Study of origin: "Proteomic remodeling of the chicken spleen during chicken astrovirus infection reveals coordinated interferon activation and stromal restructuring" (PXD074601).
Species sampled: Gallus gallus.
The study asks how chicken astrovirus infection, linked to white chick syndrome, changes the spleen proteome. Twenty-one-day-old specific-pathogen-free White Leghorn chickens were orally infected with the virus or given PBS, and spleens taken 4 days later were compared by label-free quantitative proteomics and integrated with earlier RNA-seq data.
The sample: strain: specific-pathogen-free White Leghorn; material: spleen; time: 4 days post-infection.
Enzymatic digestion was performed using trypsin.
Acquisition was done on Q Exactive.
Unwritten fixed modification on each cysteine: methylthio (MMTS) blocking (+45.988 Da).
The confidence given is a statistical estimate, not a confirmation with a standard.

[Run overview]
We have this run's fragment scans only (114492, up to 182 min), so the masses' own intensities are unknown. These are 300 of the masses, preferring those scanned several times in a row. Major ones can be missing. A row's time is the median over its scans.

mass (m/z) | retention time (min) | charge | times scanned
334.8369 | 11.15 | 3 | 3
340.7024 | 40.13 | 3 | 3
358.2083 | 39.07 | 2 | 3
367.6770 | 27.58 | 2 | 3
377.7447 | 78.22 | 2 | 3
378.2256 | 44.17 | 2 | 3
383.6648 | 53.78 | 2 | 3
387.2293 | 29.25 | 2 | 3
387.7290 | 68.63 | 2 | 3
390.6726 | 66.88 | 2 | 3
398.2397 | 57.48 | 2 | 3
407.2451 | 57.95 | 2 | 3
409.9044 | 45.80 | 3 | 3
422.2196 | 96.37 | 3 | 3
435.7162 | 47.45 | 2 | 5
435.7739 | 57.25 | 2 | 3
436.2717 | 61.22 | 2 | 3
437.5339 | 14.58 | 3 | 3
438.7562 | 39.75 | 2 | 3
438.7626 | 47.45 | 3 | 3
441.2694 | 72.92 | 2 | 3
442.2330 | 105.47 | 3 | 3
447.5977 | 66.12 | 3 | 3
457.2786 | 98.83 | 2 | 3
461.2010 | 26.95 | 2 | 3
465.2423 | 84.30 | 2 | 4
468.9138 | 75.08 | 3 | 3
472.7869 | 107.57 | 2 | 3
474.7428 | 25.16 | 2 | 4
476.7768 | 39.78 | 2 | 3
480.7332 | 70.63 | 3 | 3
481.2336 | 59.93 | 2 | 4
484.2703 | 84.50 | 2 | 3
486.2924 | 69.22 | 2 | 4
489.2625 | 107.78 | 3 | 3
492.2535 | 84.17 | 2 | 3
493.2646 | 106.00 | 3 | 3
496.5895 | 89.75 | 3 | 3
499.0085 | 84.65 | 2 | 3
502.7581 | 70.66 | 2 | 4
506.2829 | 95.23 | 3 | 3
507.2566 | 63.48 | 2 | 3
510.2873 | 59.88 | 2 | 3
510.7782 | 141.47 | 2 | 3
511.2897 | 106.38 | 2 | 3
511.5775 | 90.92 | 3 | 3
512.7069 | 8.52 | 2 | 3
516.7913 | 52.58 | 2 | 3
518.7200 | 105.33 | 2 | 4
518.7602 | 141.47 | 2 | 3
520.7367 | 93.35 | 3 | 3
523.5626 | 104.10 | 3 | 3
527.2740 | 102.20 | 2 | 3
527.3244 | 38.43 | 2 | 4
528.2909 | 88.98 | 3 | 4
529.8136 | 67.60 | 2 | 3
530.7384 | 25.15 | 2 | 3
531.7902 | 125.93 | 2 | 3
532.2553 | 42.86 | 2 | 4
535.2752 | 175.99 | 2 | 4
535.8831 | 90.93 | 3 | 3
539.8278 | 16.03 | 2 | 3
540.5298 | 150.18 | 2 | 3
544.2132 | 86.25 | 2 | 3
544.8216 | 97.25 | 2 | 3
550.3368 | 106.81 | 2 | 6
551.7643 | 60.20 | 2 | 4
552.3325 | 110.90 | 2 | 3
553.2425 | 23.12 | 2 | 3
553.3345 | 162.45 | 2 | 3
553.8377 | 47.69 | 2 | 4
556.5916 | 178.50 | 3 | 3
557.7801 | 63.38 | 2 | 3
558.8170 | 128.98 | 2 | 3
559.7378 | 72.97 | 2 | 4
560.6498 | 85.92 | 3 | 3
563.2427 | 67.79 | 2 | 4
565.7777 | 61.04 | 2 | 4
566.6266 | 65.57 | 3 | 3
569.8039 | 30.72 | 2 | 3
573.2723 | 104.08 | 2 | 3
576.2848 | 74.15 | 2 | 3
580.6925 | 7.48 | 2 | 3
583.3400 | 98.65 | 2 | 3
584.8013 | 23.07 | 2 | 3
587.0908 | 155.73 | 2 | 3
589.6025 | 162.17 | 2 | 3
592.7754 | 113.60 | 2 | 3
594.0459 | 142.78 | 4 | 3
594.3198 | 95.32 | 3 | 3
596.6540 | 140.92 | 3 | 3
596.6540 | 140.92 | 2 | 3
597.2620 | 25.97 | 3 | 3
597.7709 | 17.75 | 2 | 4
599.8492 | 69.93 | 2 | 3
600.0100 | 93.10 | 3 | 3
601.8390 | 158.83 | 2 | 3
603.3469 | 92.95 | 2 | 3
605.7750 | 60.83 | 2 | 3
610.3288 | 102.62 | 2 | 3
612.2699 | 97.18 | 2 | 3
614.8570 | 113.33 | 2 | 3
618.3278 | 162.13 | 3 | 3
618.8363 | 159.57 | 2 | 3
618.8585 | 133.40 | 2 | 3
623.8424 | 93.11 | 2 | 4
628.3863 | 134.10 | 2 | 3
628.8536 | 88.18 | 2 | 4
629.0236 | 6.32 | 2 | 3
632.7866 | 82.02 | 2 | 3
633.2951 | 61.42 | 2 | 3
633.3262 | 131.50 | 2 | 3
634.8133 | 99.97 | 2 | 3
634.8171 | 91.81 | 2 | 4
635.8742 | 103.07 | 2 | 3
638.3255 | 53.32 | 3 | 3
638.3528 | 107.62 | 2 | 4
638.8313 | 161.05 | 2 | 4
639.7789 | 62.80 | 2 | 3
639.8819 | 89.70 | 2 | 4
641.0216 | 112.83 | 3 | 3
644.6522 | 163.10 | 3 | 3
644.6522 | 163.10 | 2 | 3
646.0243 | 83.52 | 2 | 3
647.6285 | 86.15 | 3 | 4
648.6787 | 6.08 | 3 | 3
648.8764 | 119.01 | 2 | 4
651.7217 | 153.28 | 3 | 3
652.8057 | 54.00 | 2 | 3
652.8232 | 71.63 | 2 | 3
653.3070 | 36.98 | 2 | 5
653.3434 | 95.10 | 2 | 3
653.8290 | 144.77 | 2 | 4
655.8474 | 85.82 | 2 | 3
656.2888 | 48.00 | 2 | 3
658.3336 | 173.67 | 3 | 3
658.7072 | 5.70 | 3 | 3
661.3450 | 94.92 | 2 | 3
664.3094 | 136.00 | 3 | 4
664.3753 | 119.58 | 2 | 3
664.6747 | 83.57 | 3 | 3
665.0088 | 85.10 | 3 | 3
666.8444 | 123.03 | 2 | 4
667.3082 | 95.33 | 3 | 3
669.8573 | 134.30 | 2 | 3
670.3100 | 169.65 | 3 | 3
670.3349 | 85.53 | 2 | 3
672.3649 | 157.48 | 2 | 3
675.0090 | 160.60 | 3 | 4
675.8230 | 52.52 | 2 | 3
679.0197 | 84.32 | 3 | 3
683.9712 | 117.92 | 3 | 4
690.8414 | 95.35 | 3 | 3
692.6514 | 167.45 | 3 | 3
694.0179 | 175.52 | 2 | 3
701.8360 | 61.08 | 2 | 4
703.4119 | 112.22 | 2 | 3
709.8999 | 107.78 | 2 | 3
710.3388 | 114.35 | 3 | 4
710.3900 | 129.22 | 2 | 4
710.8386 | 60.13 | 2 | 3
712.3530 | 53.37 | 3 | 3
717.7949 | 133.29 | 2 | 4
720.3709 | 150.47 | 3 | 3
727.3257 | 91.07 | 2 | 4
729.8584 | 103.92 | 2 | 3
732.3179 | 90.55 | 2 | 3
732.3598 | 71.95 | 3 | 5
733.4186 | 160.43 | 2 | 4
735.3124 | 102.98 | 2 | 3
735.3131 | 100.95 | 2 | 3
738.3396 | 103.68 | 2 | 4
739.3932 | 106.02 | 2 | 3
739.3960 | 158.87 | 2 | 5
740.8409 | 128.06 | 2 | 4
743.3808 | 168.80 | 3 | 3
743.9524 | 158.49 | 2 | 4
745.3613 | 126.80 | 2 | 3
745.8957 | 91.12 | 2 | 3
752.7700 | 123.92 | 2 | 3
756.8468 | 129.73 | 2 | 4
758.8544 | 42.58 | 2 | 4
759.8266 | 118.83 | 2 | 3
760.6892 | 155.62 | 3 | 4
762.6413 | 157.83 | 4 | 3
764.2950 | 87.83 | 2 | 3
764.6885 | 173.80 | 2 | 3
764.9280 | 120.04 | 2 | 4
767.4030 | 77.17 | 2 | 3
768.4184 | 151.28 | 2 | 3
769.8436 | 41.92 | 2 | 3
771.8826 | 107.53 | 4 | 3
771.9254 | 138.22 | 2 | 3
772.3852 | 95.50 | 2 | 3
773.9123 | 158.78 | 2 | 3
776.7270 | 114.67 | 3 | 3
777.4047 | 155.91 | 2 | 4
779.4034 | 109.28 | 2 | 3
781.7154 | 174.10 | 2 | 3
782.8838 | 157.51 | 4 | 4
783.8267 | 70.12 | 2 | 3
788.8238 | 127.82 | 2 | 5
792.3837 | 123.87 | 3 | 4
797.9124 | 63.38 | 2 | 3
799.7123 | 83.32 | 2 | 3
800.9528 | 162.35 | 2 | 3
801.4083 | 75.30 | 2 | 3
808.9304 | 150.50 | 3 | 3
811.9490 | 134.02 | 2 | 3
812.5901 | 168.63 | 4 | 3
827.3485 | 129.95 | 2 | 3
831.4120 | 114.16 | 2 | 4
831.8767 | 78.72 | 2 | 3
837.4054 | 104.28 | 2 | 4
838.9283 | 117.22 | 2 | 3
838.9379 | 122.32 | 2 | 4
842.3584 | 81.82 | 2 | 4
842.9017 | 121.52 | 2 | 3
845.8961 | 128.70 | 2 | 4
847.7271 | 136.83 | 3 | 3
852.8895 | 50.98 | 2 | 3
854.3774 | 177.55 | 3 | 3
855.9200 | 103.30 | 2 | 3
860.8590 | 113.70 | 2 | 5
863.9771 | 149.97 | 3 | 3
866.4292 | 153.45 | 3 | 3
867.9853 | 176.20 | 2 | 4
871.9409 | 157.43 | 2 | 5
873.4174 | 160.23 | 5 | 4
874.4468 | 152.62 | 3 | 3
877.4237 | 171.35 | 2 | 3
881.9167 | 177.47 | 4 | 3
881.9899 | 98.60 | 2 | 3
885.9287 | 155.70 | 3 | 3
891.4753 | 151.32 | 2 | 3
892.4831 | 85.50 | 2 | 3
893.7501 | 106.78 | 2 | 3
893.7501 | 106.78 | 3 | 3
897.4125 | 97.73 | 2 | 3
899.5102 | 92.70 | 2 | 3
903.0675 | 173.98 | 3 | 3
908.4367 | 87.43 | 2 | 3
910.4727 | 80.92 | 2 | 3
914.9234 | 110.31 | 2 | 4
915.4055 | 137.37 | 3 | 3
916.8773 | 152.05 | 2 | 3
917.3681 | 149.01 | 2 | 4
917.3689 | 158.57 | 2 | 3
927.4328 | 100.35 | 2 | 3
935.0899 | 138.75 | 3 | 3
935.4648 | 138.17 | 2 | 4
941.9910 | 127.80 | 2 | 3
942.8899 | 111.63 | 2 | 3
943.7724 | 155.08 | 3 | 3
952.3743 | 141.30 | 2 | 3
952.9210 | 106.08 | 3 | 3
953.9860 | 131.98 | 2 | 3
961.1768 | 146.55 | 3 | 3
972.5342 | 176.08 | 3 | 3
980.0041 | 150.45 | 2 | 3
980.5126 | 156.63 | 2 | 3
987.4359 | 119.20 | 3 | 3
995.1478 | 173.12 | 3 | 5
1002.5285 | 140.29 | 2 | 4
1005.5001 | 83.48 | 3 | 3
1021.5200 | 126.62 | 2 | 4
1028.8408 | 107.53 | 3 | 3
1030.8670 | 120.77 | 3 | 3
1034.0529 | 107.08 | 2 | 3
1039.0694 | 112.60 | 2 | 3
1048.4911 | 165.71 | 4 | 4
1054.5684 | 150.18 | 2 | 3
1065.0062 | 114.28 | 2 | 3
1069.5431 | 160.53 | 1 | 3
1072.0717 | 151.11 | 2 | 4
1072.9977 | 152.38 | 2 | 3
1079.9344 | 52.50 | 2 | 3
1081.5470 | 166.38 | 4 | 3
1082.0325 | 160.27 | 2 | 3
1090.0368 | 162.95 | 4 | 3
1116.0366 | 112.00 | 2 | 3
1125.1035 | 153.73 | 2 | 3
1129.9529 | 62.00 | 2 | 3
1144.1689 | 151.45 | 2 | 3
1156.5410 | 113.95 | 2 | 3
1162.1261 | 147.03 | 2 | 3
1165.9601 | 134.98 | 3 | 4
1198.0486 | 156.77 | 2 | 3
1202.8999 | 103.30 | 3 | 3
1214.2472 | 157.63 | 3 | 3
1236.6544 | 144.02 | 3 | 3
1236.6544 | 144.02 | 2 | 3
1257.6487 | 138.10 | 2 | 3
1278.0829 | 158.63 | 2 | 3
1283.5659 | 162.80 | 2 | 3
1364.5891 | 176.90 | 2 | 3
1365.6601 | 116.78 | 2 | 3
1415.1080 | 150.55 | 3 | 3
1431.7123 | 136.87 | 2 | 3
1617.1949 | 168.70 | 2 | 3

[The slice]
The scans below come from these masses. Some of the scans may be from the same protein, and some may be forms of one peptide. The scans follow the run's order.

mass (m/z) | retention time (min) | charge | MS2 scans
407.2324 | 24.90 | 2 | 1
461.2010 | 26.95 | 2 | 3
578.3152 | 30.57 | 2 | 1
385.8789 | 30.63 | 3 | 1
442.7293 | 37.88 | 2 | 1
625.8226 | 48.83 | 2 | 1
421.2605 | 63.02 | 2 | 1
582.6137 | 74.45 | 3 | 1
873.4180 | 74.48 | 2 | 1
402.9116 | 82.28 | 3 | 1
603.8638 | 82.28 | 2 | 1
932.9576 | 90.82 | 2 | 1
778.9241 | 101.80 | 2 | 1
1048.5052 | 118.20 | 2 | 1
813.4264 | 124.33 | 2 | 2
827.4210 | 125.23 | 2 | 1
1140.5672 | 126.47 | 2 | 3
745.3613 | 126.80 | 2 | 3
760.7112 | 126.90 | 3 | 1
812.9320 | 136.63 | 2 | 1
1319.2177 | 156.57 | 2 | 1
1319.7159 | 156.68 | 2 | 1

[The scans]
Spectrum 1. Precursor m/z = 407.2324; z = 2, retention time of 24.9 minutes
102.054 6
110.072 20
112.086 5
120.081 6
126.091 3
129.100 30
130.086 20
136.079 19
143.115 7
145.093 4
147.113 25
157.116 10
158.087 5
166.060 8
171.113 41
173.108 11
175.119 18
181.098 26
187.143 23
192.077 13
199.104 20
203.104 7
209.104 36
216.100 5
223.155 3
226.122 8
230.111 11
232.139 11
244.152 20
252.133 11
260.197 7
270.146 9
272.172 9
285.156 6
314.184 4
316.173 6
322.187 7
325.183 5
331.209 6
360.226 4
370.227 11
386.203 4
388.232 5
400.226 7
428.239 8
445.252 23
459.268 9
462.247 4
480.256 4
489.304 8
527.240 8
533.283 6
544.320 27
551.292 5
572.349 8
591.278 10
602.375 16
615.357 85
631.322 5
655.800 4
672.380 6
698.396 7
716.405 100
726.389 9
Explained peaks:
  175.119 y1 +R
  232.139 y2 +G
  331.209 y3 +V
  445.252 y4 +N
  544.320 y5 +V
  615.357 y6 +A
  716.405 y7 +T
  270.146 b3 +PTA
  314.184 y3-NH3
  698.396 y7-H2O
  181.098 b2-H2O
  252.133 b3-H2O
  171.113 a2
  285.156 int AVN
  386.203 int TAVN
  112.086 imm R-NH3
Leading candidate: PTAVNVGR (99%)
Protein: Methylthioribose-1-phosphate isomerase (MRI1, A0A8V0XJU7)

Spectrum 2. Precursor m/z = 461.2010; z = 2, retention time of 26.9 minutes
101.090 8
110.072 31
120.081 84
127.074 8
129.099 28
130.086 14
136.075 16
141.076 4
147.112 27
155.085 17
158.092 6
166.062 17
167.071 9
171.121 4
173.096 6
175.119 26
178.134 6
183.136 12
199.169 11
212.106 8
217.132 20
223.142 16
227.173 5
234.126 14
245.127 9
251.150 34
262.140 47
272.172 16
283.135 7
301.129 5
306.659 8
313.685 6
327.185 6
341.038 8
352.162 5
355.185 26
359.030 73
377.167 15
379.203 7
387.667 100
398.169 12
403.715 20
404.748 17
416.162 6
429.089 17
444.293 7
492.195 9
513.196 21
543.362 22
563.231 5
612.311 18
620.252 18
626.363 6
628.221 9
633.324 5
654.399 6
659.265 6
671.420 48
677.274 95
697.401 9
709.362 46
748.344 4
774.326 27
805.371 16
Explained peaks:
  147.112 y1 +K
  262.140 y2 +D
  377.167 y3 +D
  492.195 y4 +D
  563.231 y5 +A
  620.252 y6 +G
  677.274 y7 +G
  774.326 y8 +P
  387.667 y8++
  245.127 b2 +FP
  130.086 y1-NH3
  659.265 y7-H2O
  217.132 a2
  398.169 int PGGAD
  513.196 int PGGADD
  120.081 imm F
Leading candidate: FPGGADDDK (99%)
Protein: Trypsin II-P29 (Q90629)

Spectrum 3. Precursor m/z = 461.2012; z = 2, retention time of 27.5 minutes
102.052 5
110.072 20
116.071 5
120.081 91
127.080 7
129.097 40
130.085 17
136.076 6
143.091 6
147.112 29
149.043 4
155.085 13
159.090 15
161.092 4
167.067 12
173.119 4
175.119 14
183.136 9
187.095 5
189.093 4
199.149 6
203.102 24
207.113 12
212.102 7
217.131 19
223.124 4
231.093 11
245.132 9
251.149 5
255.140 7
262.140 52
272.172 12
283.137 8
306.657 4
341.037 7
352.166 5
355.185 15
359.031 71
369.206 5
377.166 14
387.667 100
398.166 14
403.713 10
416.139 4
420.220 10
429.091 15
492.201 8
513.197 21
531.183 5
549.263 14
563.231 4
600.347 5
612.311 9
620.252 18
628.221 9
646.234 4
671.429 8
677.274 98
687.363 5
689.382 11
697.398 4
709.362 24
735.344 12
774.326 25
The same precursor as scan 2. The peaks in common include that scan's y1, y2, y3, y5, y6, y7, y8 and y8++.
Explained peaks:
  147.112 y1 +K
  262.140 y2 +D
  377.166 y3 +D
  563.231 y5 +AD
  620.252 y6 +G
  677.274 y7 +G
  774.326 y8 +P
  387.667 y8++
  130.085 y1-NH3
  217.131 a2
  212.102 int PGG
  398.166 int PGGAD
  513.197 int PGGADD
  120.081 imm F
Leading candidate: FPGGADDDK (99%)
Protein: Trypsin II-P29 (Q90629)

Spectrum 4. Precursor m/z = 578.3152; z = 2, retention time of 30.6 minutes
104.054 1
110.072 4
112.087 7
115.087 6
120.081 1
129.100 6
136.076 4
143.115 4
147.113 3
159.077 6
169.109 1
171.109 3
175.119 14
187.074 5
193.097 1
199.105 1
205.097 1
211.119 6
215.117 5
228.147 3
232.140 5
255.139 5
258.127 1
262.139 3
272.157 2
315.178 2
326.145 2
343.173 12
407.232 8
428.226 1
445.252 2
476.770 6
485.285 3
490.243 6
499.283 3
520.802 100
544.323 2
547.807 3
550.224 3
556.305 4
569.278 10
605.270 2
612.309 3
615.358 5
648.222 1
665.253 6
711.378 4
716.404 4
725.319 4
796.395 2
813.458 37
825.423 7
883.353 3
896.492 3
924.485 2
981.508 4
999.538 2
Against scan 1, this peptide measures about 342.17 Da heavier. Recurring here: that scan's y1, y2, y4, y5, y6 and y7. Shifted by that mass: that scan's b3 to 612.309 (b6 here).
Explained peaks:
  175.119 y1 +R
  232.140 y2 +G
  445.252 y4 +NV
  544.323 y5 +V
  615.358 y6 +A
  716.404 y7 +T
  813.458 y8 +P
  407.232 y8++
  485.285 y9++ +R
  520.802 y10++ +A
  187.074 b2 +DA
  343.173 b3 +R
  612.309 b6 +PTA
  711.378 b7 +V
  825.423 b8 +N
  924.485 b9 +V
  981.508 b10 +G
  428.226 y4-NH3
  476.770 y9-NH3++
  326.145 b3-NH3
  159.077 a2
  315.178 a3
  896.492 a9
  228.147 int AR
  112.087 imm R-NH3
Leading candidate: DARPTAVNVGR (99%)
Protein: Methylthioribose-1-phosphate isomerase (MRI1, A0A8V0XJU7)
Apparently also in the isolation window: RDYDDMSPR (2+, m/z 577.75): y4 490.243, b4 550.224, y5 605.270, b5 665.253

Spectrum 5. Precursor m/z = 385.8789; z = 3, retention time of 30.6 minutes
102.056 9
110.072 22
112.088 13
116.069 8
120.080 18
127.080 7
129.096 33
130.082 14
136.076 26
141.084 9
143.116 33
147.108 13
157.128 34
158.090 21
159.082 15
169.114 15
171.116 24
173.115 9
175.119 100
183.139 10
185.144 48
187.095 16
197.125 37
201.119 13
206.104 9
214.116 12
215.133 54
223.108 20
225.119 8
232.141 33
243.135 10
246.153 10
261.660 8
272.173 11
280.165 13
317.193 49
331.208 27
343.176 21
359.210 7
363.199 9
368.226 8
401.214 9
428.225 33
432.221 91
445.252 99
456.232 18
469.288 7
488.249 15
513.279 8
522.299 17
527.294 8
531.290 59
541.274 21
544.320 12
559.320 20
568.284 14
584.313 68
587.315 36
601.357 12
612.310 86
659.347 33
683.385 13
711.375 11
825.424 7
The same neutral mass as scan 4, at another charge and at about the same time. Shared peaks include scan 4's b3, b6, b7, b8, y1, y2, y4 and y5.
Explained peaks:
  175.119 y1 +R
  232.141 y2 +G
  331.208 y3 +V
  445.252 y4 +N
  544.320 y5 +V
  343.176 b3 +DAR
  541.274 b5 +PT
  612.310 b6 +A
  711.375 b7 +V
  825.424 b8 +N
  158.090 y1-NH3
  428.225 y4-NH3
  527.294 y5-NH3
  513.279 a5
  584.313 a6
  683.385 a7
  112.088 imm R-NH3
Leading candidate: DARPTAVNVGR (99%)
Protein: Methylthioribose-1-phosphate isomerase (MRI1, A0A8V0XJU7)

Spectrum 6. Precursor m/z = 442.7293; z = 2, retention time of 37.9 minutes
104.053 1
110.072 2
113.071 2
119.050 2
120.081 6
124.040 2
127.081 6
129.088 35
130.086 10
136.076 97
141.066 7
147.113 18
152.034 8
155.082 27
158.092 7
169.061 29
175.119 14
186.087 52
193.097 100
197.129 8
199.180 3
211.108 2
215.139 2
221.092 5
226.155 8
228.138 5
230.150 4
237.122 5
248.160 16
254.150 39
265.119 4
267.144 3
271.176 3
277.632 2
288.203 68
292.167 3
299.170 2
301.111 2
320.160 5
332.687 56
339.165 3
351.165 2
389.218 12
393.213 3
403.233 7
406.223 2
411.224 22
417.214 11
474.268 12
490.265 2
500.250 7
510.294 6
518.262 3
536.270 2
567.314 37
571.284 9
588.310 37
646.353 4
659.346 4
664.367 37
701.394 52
Explained peaks:
  147.113 y1 +K
  248.160 y2 +T
  411.224 y3 +Y
  510.294 y4 +V
  567.314 y5 +G
  664.367 y6 +P
  332.687 y6++
  221.092 b2 +GY
  130.086 y1-NH3
  230.150 y2-H2O
  393.213 y3-H2O
  646.353 y6-H2O
  193.097 a2
  155.082 int PG
  237.122 int YT-CO
  254.150 int PGV
  265.119 int YT
  320.160 int GVY
  417.214 int YPGV
  518.262 int PGVYT
  136.076 imm Y
Leading candidate: GYPGVYTK (99%)
Protein: Trypsin II-P29 (Q90629)

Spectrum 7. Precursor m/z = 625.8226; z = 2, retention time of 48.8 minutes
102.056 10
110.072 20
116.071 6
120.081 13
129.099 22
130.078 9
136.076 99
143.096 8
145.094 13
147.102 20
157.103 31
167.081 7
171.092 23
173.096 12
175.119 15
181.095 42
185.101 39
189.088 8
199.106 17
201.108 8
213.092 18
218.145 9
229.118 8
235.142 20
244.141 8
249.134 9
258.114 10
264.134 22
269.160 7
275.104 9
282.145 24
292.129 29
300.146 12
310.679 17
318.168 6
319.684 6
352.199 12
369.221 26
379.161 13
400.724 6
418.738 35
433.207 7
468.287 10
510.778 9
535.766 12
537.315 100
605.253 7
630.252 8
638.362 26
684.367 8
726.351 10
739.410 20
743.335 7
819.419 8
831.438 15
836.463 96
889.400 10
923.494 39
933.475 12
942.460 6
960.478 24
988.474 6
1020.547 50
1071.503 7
Explained peaks:
  175.119 y1 +R
  369.221 y3 +PP
  537.315 y5 +PA
  638.362 y6 +T
  319.684 y6++
  739.410 y7 +T
  836.463 y8 +P
  418.738 y8++
  923.494 y9 +S
  1020.547 y10 +P
  510.778 y10++
  352.199 y3-NH3
  310.679 y6-H2O++
  102.056 a1
  264.134 int PSP-H2O
  282.145 int PSP
Leading candidate: [Acetyl]-STPSPTTPAPPR (99%)
Protein: Methylthioribose-1-phosphate isomerase (MRI1, A0A8V0XJU7)

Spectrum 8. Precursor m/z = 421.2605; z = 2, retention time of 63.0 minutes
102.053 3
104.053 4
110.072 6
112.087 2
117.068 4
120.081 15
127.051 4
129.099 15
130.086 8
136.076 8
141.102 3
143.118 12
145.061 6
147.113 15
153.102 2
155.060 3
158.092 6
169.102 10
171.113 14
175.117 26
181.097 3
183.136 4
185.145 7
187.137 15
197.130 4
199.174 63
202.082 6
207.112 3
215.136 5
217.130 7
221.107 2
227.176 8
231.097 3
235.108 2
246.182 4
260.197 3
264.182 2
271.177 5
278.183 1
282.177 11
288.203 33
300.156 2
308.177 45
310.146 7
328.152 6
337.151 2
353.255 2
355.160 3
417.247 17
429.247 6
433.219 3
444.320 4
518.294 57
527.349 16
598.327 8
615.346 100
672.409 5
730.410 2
Explained peaks:
  175.117 y1 +R
  288.203 y2 +L
  417.247 y3 +E
  518.294 y4 +T
  615.346 y5 +P
  308.177 y5++
  227.176 b2 +LL
  158.092 y1-NH3
  271.177 y2-NH3
  231.097 int TE
  328.152 int PTE
  112.087 imm R-NH3
Leading candidate: LLPTELR (95%)
Protein: Methylthioribose-1-phosphate isomerase (MRI1, A0A8V0XJU7)

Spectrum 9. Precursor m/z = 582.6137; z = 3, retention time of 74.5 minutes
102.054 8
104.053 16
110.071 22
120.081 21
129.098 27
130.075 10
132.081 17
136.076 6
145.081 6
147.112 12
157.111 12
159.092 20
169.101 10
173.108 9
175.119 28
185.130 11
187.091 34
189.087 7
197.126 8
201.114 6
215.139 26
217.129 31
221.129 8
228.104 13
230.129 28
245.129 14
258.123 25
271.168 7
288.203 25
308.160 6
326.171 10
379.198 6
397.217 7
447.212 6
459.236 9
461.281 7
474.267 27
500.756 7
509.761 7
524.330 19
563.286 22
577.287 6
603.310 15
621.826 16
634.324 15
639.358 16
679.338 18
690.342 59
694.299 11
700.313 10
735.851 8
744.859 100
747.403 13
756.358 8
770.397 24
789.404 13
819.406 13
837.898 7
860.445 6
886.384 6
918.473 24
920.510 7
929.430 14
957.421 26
Explained peaks:
  175.119 y1 +R
  288.203 y2 +L
  474.267 y4 +GE
  603.310 y5 +E
  690.342 y6 +S
  789.404 y7 +V
  860.445 y8 +A
  621.826 y11++ +REP
  679.338 y12++ +D
  744.859 y13++ +M
  837.898 y14++ +W
  258.123 b2 +AW
  886.384 b7
  957.421 b8 +A
  735.851 y13-H2O++
  230.129 a2
  929.430 a8
  102.054 imm E
  104.053 imm M
  159.092 imm W
Leading candidate: AWMDREPAVSEGELR (99%)
Protein: Methylthioribose-1-phosphate isomerase (MRI1, A0A8V0XJU7)

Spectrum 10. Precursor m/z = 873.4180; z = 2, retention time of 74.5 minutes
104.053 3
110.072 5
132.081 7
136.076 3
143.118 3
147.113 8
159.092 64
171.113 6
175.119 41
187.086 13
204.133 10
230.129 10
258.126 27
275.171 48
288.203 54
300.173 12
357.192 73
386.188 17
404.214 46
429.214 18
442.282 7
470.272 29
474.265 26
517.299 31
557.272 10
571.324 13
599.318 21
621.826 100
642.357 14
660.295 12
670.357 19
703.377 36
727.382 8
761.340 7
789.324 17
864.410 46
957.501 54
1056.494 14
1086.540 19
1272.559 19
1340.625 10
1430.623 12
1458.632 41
Same neutral mass as scan 9, at another charge and at about the same time. The peaks in common include scan 9's b2, y1, y2, y4 and y11++.
Explained peaks:
  175.119 y1 +R
  288.203 y2 +L
  474.265 y4 +GE
  957.501 y9
  1086.540 y10 +E
  621.826 y11++ +R
  258.126 b2 +AW
  660.295 b5 +MDR
  1056.494 b9
  1272.559 b11 +SE
  1458.632 b13 +GE
  230.129 a2
  864.410 prec-H2O++
  143.118 int AV-CO
  171.113 int AV
  104.053 imm M
  159.092 imm W
Leading candidate: AWMDREPAVSEGELR (99%)
Protein: Methylthioribose-1-phosphate isomerase (MRI1, A0A8V0XJU7)

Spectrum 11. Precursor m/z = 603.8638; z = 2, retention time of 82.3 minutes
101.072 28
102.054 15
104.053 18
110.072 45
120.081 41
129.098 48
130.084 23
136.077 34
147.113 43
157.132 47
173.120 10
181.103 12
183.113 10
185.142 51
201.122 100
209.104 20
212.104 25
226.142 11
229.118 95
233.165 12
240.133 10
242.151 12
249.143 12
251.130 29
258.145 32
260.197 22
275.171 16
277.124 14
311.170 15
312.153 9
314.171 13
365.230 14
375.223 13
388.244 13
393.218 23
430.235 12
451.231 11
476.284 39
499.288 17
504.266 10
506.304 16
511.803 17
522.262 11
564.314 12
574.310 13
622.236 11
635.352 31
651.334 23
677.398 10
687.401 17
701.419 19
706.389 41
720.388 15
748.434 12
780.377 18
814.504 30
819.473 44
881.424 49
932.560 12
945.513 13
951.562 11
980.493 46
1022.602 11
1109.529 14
Explained peaks:
  147.113 y1 +K
  275.171 y2 +Q
  701.419 y6
  814.504 y7 +L
  951.562 y8 +H
  476.284 y8++
  1022.602 y9 +A
  511.803 y9++
  506.304 b5
  635.352 b6 +E
  706.389 b7 +A
  819.473 b8 +L
  932.560 b9 +L
  130.084 y1-NH3
  258.145 y2-NH3
  157.132 a2
  314.171 int LEA
  451.231 int AHLE
  101.072 imm Q
  102.054 imm E
  110.072 imm H
Leading candidate: AIAHLEALLQK (99%)
Protein: Methylthioribose-1-phosphate isomerase (MRI1, A0A8V0XJU7)
Apparently also in the isolation window: VEVTEFEDIK (2+, m/z 604.81): b2 229.118, y2 260.197, y3 375.223, y4 504.266, y5 651.334, y6 780.377, y7 881.424, y8 980.493, y9 1109.529

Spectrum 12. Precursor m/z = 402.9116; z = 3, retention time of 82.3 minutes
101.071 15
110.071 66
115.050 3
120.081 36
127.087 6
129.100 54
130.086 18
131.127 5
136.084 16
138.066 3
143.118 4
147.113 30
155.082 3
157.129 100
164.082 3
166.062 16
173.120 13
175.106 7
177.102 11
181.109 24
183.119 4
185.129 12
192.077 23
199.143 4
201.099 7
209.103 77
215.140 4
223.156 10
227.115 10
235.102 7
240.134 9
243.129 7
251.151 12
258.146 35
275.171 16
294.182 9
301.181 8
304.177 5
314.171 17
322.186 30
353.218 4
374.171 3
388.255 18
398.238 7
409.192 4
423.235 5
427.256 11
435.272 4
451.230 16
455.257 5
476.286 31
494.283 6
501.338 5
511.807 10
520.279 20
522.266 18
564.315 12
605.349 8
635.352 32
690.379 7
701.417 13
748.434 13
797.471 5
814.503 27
Same neutral mass as scan 11, in a different charge state and at about the same time. The peaks in common include scan 11's b6, y1, y2, y6, y7, y8++ and y9++.
Explained peaks:
  147.113 y1 +K
  275.171 y2 +Q
  388.255 y3 +L
  501.338 y4 +L
  701.417 y6 +EA
  814.503 y7 +L
  476.286 y8++ +H
  511.807 y9++ +A
  185.129 b2 +AI
  635.352 b6
  130.086 y1-NH3
  258.146 y2-NH3
  797.471 y7-NH3
  314.171 int LEA
  322.186 int IAH
  427.256 int LEAL
  435.272 int IAHL
  451.230 int AHLE
  101.071 imm Q
  110.071 imm H
Leading candidate: AIAHLEALLQK (99%)
Protein: Methylthioribose-1-phosphate isomerase (MRI1, A0A8V0XJU7)

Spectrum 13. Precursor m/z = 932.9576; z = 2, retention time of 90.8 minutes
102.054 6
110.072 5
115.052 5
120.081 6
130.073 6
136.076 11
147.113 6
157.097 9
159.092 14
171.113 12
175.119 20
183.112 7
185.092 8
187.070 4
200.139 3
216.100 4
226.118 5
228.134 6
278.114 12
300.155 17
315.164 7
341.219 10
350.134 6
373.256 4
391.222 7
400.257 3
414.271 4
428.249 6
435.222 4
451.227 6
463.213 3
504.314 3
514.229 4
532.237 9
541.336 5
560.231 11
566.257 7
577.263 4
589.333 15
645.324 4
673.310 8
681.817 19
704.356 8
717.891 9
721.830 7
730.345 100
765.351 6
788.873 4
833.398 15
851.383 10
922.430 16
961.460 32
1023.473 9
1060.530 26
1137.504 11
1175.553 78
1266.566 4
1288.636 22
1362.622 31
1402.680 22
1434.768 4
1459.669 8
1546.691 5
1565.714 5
Explained peaks:
  175.119 y1 +R
  373.256 y3 +VV
  589.333 y5 +SE
  704.356 y6 +D
  833.398 y7 +E
  961.460 y8 +Q
  1060.530 y9 +V
  1175.553 y10 +D
  1288.636 y11 +I
  1402.680 y12 +N
  171.113 b2 +LG
  300.155 b3 +E
  463.213 b4 +Y
  577.263 b5 +N
  560.231 b5-NH3
  673.310 b6-NH3
  435.222 a4
  187.070 int GE
  200.139 int NI-CO
  228.134 int NI
  278.114 int YN
  350.134 int GEY
  102.054 imm E
  136.076 imm Y
Leading candidate: LGEYNIDVQEDSEVVR (90%)
Protein: Trypsin II-P29 (Q90629)

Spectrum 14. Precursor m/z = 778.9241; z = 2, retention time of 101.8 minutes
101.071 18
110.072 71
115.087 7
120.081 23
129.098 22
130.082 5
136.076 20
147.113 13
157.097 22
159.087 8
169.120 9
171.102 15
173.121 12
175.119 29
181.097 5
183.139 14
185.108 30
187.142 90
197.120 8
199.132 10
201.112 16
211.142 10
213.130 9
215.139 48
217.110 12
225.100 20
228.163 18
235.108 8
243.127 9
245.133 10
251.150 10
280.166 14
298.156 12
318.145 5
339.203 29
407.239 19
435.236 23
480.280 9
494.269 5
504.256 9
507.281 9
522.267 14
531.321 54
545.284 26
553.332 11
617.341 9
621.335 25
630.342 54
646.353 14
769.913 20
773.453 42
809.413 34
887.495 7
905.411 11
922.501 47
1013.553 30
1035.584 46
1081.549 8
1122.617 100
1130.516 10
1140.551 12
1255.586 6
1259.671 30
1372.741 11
Explained peaks:
  175.119 y1 +R
  531.321 y5
  646.353 y6 +D
  809.413 y7 +Y
  922.501 y8 +L
  1035.584 y9 +I
  1122.617 y10 +S
  1259.671 y11 +H
  630.342 y11++
  435.236 b4
  522.267 b5 +S
  621.335 y11-H2O++
  280.166 b3-H2O
  504.256 b5-H2O
  617.341 b6-H2O
  157.097 a2
  407.239 a4
  494.269 a5
  225.100 int HS
  251.150 int LH
  110.072 imm H
  136.076 imm Y
Leading candidate: SPLHSILYDGVSLR (99%)
Protein: Methylthioribose-1-phosphate isomerase (MRI1, A0A8V0XJU7)

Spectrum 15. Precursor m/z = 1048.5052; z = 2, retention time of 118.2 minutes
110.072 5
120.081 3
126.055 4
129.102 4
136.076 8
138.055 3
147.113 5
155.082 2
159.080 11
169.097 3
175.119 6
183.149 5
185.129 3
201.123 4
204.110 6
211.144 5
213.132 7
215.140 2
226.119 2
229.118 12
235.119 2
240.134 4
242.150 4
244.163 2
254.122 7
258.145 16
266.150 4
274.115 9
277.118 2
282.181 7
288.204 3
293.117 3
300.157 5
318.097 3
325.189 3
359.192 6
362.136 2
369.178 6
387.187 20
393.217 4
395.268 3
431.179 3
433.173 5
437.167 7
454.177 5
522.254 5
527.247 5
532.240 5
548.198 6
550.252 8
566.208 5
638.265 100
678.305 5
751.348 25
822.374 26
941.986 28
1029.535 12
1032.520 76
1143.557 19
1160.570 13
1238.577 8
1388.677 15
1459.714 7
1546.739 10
Explained peaks:
  147.113 y1 +K
  454.177 y4 +SCA
  638.265 y6 +PS
  751.348 y7 +L
  822.374 y8 +A
  1032.520 y10 +PI
  1160.570 y11 +Q
  1388.677 y13 +DI
  1459.714 y14 +A
  1546.739 y15 +S
  258.145 b3 +SAV
  387.187 b4 +E
  550.252 b5 +Y
  129.102 y1-H2O
  201.123 y2-NH3
  1143.557 y11-NH3
  240.134 b3-H2O
  369.178 b4-H2O
  532.240 b5-H2O
  359.192 a4
  522.254 a5
  183.149 int PI-CO
  185.129 int IA
  211.144 int PI
  226.119 int QP
  229.118 int VE
  242.150 int IQ
  282.181 int PIA
  300.157 int AVE
  437.167 int YSAD
  136.076 imm Y
Leading candidate: SAVEYSADIQPIALPSSCAK (99%)
Protein: Trypsin II-P29 (Q90629)

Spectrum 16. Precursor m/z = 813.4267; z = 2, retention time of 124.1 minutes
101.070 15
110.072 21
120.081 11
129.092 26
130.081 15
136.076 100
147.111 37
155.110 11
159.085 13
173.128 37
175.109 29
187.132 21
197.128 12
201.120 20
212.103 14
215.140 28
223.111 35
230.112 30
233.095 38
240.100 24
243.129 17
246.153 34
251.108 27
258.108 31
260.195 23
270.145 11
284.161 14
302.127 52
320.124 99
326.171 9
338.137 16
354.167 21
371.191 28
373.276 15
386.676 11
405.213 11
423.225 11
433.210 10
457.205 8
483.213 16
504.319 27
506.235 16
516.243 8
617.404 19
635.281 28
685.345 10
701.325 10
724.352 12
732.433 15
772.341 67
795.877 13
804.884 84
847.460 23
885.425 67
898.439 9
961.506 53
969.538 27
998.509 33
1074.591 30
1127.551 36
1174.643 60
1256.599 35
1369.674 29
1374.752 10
Explained peaks:
  147.111 y1 +K
  260.195 y2 +I
  373.276 y3 +L
  504.319 y4 +M
  617.404 y5 +I
  732.433 y6 +D
  847.460 y7 +N[Deamidated]
  961.506 y8 +N
  1074.591 y9 +L
  251.108 b2 +YS
  338.137 b3 +S
  233.095 b2-H2O
  320.124 b3-H2O
  433.210 b4-H2O
  223.111 a2
  136.076 imm Y
Leading candidate: YSSITLNN[Deamidated]DIMLIK (98%)
Protein: Trypsin II-P29 (Q90629)

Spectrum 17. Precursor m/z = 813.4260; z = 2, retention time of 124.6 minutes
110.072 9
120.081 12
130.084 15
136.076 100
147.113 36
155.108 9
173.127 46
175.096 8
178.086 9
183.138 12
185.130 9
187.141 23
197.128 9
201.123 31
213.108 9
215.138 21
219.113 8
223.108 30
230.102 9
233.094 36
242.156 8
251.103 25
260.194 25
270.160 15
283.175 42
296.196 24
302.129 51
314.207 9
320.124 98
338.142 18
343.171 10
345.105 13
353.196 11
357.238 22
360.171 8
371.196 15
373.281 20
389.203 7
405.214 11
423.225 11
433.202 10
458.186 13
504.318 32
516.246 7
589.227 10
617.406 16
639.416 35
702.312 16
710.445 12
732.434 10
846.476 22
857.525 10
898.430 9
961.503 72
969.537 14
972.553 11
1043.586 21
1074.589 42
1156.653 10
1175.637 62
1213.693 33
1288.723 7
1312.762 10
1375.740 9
The same precursor as scan 16. A modification may sit on another residue here, which would move the fragments between the two sites. Recurring here: scan 16's y1, y2, y3, y4, y5, y6, y8 and y9.
Explained peaks:
  147.113 y1 +K
  260.194 y2 +I
  373.281 y3 +L
  504.318 y4 +M
  617.406 y5 +I
  732.434 y6 +D
  846.476 y7 +N
  961.503 y8 +N[Deamidated]
  1074.589 y9 +L
  1175.637 y10 +T
  1288.723 y11 +I
  1375.740 y12 +S
  251.103 b2 +YS
  130.084 y1-NH3
  233.094 b2-H2O
  320.124 b3-H2O
  223.108 a2
  173.127 int SI-CO
  197.128 int IT-H2O
  201.123 int SI
  215.138 int IT
  345.105 int N[Deamidated]ND
  389.203 int SSIT
  458.186 int LN[Deamidated]ND
  136.076 imm Y
Leading candidate: YSSITLN[Deamidated]NDIMLIK (95%)
Protein: Trypsin II-P29 (Q90629)

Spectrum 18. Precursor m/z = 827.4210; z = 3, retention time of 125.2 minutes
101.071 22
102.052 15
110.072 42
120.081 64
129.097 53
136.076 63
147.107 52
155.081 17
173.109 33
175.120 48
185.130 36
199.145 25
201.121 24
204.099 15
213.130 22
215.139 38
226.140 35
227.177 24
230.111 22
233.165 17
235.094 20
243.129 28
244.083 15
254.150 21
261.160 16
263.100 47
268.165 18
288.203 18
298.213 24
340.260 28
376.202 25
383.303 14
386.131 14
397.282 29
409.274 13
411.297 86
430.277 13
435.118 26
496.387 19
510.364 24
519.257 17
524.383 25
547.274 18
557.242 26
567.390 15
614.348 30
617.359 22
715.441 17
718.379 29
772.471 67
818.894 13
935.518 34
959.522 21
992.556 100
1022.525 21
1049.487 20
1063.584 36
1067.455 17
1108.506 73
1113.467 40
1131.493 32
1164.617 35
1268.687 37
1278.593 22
Explained peaks:
  175.120 y1 +R
  430.277 y4 +GVV
  715.441 y7 +TAL
  772.471 y8 +G
  935.518 y9 +Y
  992.556 y10 +G
  1063.584 y11 +A
  1164.617 y12 +T
  1131.493 b11
  155.081 b2-H2O
  268.165 b3-H2O
  1113.467 b11-H2O
  557.242 b11-H2O++
  110.072 imm H
  136.076 imm Y
Leading candidate: ATLLSHCNTGSLATAGYGTALGVVR with an M+1 precursor (90%)
Protein: Methylthioribose-1-phosphate isomerase (MRI1, A0A8V0XJU7)

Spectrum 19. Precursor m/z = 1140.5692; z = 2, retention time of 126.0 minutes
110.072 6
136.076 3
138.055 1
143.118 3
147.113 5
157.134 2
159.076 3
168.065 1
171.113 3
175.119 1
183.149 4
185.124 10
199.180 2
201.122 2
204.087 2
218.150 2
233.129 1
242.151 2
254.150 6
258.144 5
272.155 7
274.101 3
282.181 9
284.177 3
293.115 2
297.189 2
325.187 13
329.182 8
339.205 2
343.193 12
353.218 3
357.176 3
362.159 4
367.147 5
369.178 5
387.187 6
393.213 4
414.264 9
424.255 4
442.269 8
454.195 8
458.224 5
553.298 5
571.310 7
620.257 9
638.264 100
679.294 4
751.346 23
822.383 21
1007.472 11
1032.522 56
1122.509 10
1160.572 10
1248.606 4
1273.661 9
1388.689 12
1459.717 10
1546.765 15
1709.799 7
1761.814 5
Against scan 15, the neutral mass is about 184.13 Da heavier. Recurring here: scan 15's y6, y7, y8, y10, y11, y13, y14 and y15. Shifted by that mass: scan 15's b3 to 442.269 (b5 here), b4 to 571.310 (b6 here).
Explained peaks:
  147.113 y1 +K
  218.150 y2 +A
  367.147 y3 +C
  638.264 y6 +PSS
  751.346 y7 +L
  822.383 y8 +A
  1032.522 y10 +PI
  1160.572 y11 +Q
  1273.661 y12 +I
  1388.689 y13 +D
  1459.717 y14 +A
  1546.765 y15 +S
  1709.799 y16 +Y
  343.193 b4
  442.269 b5 +V
  571.310 b6 +E
  1007.472 b10
  1248.606 b12 +IQ
  201.122 y2-NH3
  620.257 y6-H2O
  254.150 b3-H2O
  325.187 b4-H2O
  424.255 b5-H2O
  553.298 b6-H2O
  157.134 a2
  143.118 int AV-CO
  159.076 int AS
  171.113 int AV
  242.151 int IQ
  258.144 int SAV
  274.101 int SAD
  282.181 int PIA
  293.115 int EY
  329.182 int ASAV
  339.205 int IQP
  357.176 int DIQ
  387.187 int SAVE
  136.076 imm Y
Leading candidate: LASAVEYSADIQPIALPSSCAK (99%)
Protein: Trypsin II-P29 (Q90629)

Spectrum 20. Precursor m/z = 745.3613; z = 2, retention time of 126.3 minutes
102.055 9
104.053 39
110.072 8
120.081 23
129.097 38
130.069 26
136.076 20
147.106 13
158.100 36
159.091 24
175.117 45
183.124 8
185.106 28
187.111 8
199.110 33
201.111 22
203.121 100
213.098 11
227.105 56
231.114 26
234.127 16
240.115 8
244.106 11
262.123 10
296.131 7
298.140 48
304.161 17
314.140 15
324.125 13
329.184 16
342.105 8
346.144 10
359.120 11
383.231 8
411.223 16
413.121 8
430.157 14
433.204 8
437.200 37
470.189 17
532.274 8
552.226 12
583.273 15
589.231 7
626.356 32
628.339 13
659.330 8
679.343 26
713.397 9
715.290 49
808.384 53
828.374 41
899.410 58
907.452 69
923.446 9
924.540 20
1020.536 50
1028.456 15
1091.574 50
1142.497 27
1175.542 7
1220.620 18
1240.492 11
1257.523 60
Explained peaks:
  175.117 y1 +R
  304.161 y2 +E
  433.204 y3 +E
  532.274 y4 +V
  679.343 y5 +F
  808.384 y6 +E
  907.452 y7 +V
  1020.536 y8 +L
  1091.574 y9 +A
  1220.620 y10 +E
  470.189 b5
  583.273 b6 +L
  298.140 int PEA
  411.223 int PEAL
  102.055 imm E
  120.081 imm F
Leading candidate: GDPEALVEFVEER (99%)
Protein: Methylthioribose-1-phosphate isomerase (MRI1, A0A8V0XJU7)

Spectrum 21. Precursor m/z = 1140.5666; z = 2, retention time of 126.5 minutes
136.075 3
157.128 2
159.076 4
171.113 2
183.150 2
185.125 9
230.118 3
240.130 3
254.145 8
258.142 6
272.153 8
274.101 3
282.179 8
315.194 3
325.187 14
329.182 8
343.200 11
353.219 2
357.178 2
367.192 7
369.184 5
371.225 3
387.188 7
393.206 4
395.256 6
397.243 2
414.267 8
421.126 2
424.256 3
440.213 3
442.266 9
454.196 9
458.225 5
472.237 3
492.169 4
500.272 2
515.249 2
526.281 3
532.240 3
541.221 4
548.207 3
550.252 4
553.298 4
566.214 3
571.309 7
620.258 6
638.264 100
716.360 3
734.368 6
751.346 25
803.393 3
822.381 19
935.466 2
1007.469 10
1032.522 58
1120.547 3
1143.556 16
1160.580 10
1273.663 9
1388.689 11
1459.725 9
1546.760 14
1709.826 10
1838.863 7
Same precursor as scan 19. Shared peaks include that scan's y8, y10, y11, y12, y13, y14, y15 and y16.
Explained peaks:
  638.264 y6
  751.346 y7 +L
  822.381 y8 +A
  935.466 y9 +I
  1032.522 y10 +P
  1160.580 y11 +Q
  1273.663 y12 +I
  1388.689 y13 +D
  1459.725 y14 +A
  1546.760 y15 +S
  1709.826 y16 +Y
  1838.863 y17 +E
  185.125 b2 +LA
  343.200 b4 +SA
  442.266 b5 +V
  571.309 b6 +E
  734.368 b7 +Y
  1007.469 b10 +SAD
  1120.547 b11 +I
  620.258 y6-H2O
  1143.556 y11-NH3
  254.145 b3-H2O
  325.187 b4-H2O
  424.256 b5-H2O
  553.298 b6-H2O
  716.360 b7-H2O
  803.393 b8-H2O
  159.076 int AS
  171.113 int AV
  274.101 int SAD
  282.179 int PIA
  329.182 int ASAV
  357.178 int DIQ
  387.188 int SAVE
  136.075 imm Y
Leading candidate: LASAVEYSADIQPIALPSSCAK (99%)
Protein: Trypsin II-P29 (Q90629)

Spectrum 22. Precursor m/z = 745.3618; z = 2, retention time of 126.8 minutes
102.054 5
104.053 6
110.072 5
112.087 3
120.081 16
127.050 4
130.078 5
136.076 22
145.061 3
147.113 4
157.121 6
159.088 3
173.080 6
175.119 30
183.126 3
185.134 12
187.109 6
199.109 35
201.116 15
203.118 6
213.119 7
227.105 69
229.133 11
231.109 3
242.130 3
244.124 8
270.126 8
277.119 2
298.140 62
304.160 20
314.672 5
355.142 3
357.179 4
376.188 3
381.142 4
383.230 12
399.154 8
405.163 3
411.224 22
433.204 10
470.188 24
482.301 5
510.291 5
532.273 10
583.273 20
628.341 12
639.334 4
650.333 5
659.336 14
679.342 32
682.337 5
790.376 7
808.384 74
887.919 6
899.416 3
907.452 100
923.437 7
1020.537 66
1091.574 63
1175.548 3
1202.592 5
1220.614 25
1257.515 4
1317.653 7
The same precursor as scan 20. Shared peaks include scan 20's y3, y4, y5, y6, y7, y8, y9 and y10.
Explained peaks:
  175.119 y1 +R
  304.160 y2 +E
  433.204 y3 +E
  532.273 y4 +V
  679.342 y5 +F
  808.384 y6 +E
  907.452 y7 +V
  1020.537 y8 +L
  1091.574 y9 +A
  1220.614 y10 +E
  659.336 y11++ +P
  399.154 b4
  470.188 b5 +A
  583.273 b6 +L
  682.337 b7 +V
  790.376 y6-H2O
  650.333 y11-H2O++
  381.142 b4-H2O
  145.061 a2
  199.109 int PE-CO
  227.105 int PE
  277.119 int EF
  298.140 int PEA
  376.188 int VEF
  411.224 int PEAL
  510.291 int PEALV
  639.334 int PEALVE
  102.054 imm E
  112.087 imm R-NH3
  120.081 imm F
Leading candidate: GDPEALVEFVEER (99%)
Protein: Methylthioribose-1-phosphate isomerase (MRI1, A0A8V0XJU7)

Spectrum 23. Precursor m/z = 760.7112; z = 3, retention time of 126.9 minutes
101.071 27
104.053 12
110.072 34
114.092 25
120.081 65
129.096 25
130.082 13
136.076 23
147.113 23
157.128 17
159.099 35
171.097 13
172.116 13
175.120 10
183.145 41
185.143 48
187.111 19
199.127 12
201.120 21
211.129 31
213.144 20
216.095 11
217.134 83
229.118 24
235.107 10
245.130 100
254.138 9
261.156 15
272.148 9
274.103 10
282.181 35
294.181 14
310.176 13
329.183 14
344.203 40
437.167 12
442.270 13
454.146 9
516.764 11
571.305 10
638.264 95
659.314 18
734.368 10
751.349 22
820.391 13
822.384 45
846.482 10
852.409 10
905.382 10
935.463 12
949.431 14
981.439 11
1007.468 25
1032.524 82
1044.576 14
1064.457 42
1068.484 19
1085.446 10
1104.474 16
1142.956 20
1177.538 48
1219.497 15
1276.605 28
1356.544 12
Same neutral mass as scan 21, in a different charge state and at about the same time. Shared peaks include scan 21's b6, b7, b10, y6, y7, y8, y9 and y10.
Explained peaks:
  147.113 y1 +K
  638.264 y6
  751.349 y7 +L
  822.384 y8 +A
  935.463 y9 +I
  1032.524 y10 +P
  516.764 y10++
  442.270 b5
  571.305 b6 +E
  734.368 b7 +Y
  1007.468 b10 +SAD
  274.103 int SAD
  282.181 int PIA
  329.183 int ASAV
  437.167 int YSAD
  101.071 imm Q
  136.076 imm Y
Leading candidate: LASAVEYSADIQPIALPSSCAK (90%)
Protein: Trypsin II-P29 (Q90629)

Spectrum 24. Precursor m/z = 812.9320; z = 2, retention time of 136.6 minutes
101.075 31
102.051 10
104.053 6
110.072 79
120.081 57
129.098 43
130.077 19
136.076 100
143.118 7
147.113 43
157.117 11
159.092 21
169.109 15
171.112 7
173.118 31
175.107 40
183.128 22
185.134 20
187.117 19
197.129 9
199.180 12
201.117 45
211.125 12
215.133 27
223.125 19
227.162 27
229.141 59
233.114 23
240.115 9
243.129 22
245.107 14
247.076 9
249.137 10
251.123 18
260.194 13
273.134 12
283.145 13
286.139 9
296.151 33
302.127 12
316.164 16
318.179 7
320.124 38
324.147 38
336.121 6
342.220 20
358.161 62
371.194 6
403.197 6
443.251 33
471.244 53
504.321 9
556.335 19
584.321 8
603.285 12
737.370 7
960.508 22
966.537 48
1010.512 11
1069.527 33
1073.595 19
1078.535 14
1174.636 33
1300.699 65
Against scan 17, the neutral mass is about 0.99 Da lighter. Recurring here: that scan's y1, y2 and y4. Shifted by that mass: that scan's y8 to 960.508, y9 to 1073.595, y10 to 1174.636.
Explained peaks:
  147.113 y1 +K
  260.194 y2 +I
  504.321 y4 +ML
  960.508 y8
  1073.595 y9 +L
  1174.636 y10 +T
  320.124 b3-H2O
  104.053 imm M
  136.076 imm Y
Leading candidate: YSSITLNNDIMLIK (90%)
Protein: Trypsin II-P29 (Q90629)

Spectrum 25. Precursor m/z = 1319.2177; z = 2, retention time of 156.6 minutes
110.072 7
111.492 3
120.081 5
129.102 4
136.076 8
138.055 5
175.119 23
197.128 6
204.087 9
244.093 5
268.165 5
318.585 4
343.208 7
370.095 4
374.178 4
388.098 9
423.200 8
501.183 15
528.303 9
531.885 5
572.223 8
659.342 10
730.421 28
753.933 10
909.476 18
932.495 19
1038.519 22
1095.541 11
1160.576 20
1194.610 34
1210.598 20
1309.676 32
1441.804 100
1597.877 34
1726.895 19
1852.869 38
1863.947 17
Explained peaks:
  175.119 y1 +R
  730.421 y8
  1441.804 y15
  1597.877 y17 +GV
  1726.895 y18 +E
  1863.947 y19 +H
  932.495 y19++
  528.303 b5
  659.342 b6 +M
  909.476 b8 +LH
  1038.519 b9 +E
  1095.541 b10 +G
  1194.610 b11 +V
  197.128 b2-H2O
  268.165 b3-H2O
  1309.676 prec-NH3++
  423.200 int HEGV
  110.072 imm H
Leading candidate: LTALEMLHEGVPTTLIADSAAAAAIR with an M+2 precursor (90%)
Protein: Methylthioribose-1-phosphate isomerase (MRI1, A0A8V0XJU7)

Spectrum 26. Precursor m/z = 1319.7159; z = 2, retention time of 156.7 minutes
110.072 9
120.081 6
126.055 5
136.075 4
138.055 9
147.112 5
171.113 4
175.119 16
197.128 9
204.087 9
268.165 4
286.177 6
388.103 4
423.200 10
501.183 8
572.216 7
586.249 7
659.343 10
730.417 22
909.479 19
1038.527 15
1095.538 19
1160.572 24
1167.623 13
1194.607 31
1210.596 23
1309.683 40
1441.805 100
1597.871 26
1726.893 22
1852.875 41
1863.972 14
Explained peaks:
  175.119 y1 +R
  730.417 y8
  1441.805 y15
  1597.871 y17 +GV
  1726.893 y18 +E
  1863.972 y19 +H
  286.177 b3 +LTA
  659.343 b6 +LEM
  909.479 b8 +LH
  1038.527 b9 +E
  1095.538 b10 +G
  1194.607 b11 +V
  197.128 b2-H2O
  268.165 b3-H2O
  1309.683 prec-NH3++
  423.200 int HEGV
  110.072 imm H
Leading candidate: LTALEMLHEGVPTTLIADSAAAAAIR with an M+3 precursor (90%)
Protein: Methylthioribose-1-phosphate isomerase (MRI1, A0A8V0XJU7)

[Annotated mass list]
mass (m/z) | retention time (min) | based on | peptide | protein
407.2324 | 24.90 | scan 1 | PTAVNVGR | MRI1
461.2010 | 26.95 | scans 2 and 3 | FPGGADDDK | Trypsin II-P29 (Q90629)
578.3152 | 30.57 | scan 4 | DARPTAVNVGR | MRI1
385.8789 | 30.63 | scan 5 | DARPTAVNVGR | MRI1
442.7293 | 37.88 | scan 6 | GYPGVYTK | Trypsin II-P29 (Q90629)
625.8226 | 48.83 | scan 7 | [Acetyl]-STPSPTTPAPPR | MRI1
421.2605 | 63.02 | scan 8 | LLPTELR | MRI1
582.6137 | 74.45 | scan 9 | AWMDREPAVSEGELR | MRI1
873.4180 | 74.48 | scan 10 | AWMDREPAVSEGELR | MRI1
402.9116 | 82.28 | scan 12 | AIAHLEALLQK | MRI1
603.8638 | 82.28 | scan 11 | AIAHLEALLQK | MRI1
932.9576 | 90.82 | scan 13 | LGEYNIDVQEDSEVVR | Trypsin II-P29 (Q90629)
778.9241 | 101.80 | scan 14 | SPLHSILYDGVSLR | MRI1
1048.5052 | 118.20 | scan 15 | SAVEYSADIQPIALPSSCAK | Trypsin II-P29 (Q90629)
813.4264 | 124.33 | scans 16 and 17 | YSSITLNN[Deamidated]DIMLIK | Trypsin II-P29 (Q90629)
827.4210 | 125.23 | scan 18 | ATLLSHCNTGSLATAGYGTALGVVR with an M+1 precursor | MRI1
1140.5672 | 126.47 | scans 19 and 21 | LASAVEYSADIQPIALPSSCAK | Trypsin II-P29 (Q90629)
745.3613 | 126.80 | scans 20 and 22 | GDPEALVEFVEER | MRI1
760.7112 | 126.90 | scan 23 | LASAVEYSADIQPIALPSSCAK | Trypsin II-P29 (Q90629)
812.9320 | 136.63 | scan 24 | YSSITLNNDIMLIK | Trypsin II-P29 (Q90629)
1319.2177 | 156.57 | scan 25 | LTALEMLHEGVPTTLIADSAAAAAIR with an M+2 precursor | MRI1
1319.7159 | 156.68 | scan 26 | LTALEMLHEGVPTTLIADSAAAAAIR with an M+3 precursor | MRI1

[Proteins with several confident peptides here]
- Scans 1, 4, 5, 7, 8, 9, 10, 11, 12, 14, 18, 20, 22, 25 and 26: 10 peptides of Methylthioribose-1-phosphate isomerase (MRI1, A0A8V0XJU7). These scans cover residues 2-27, 33-39, 84-96, 102-112, 123-137, 140-150, 176-200 and 225-250 of its 463 residues.
- Scans 2, 3, 6, 13, 15, 16, 17, 19, 21, 23 and 24: 6 peptides of Trypsin II-P29 (Q90629). These scans cover residues 17-25, 75-90, 101-136 and 226-233 of its 248 residues.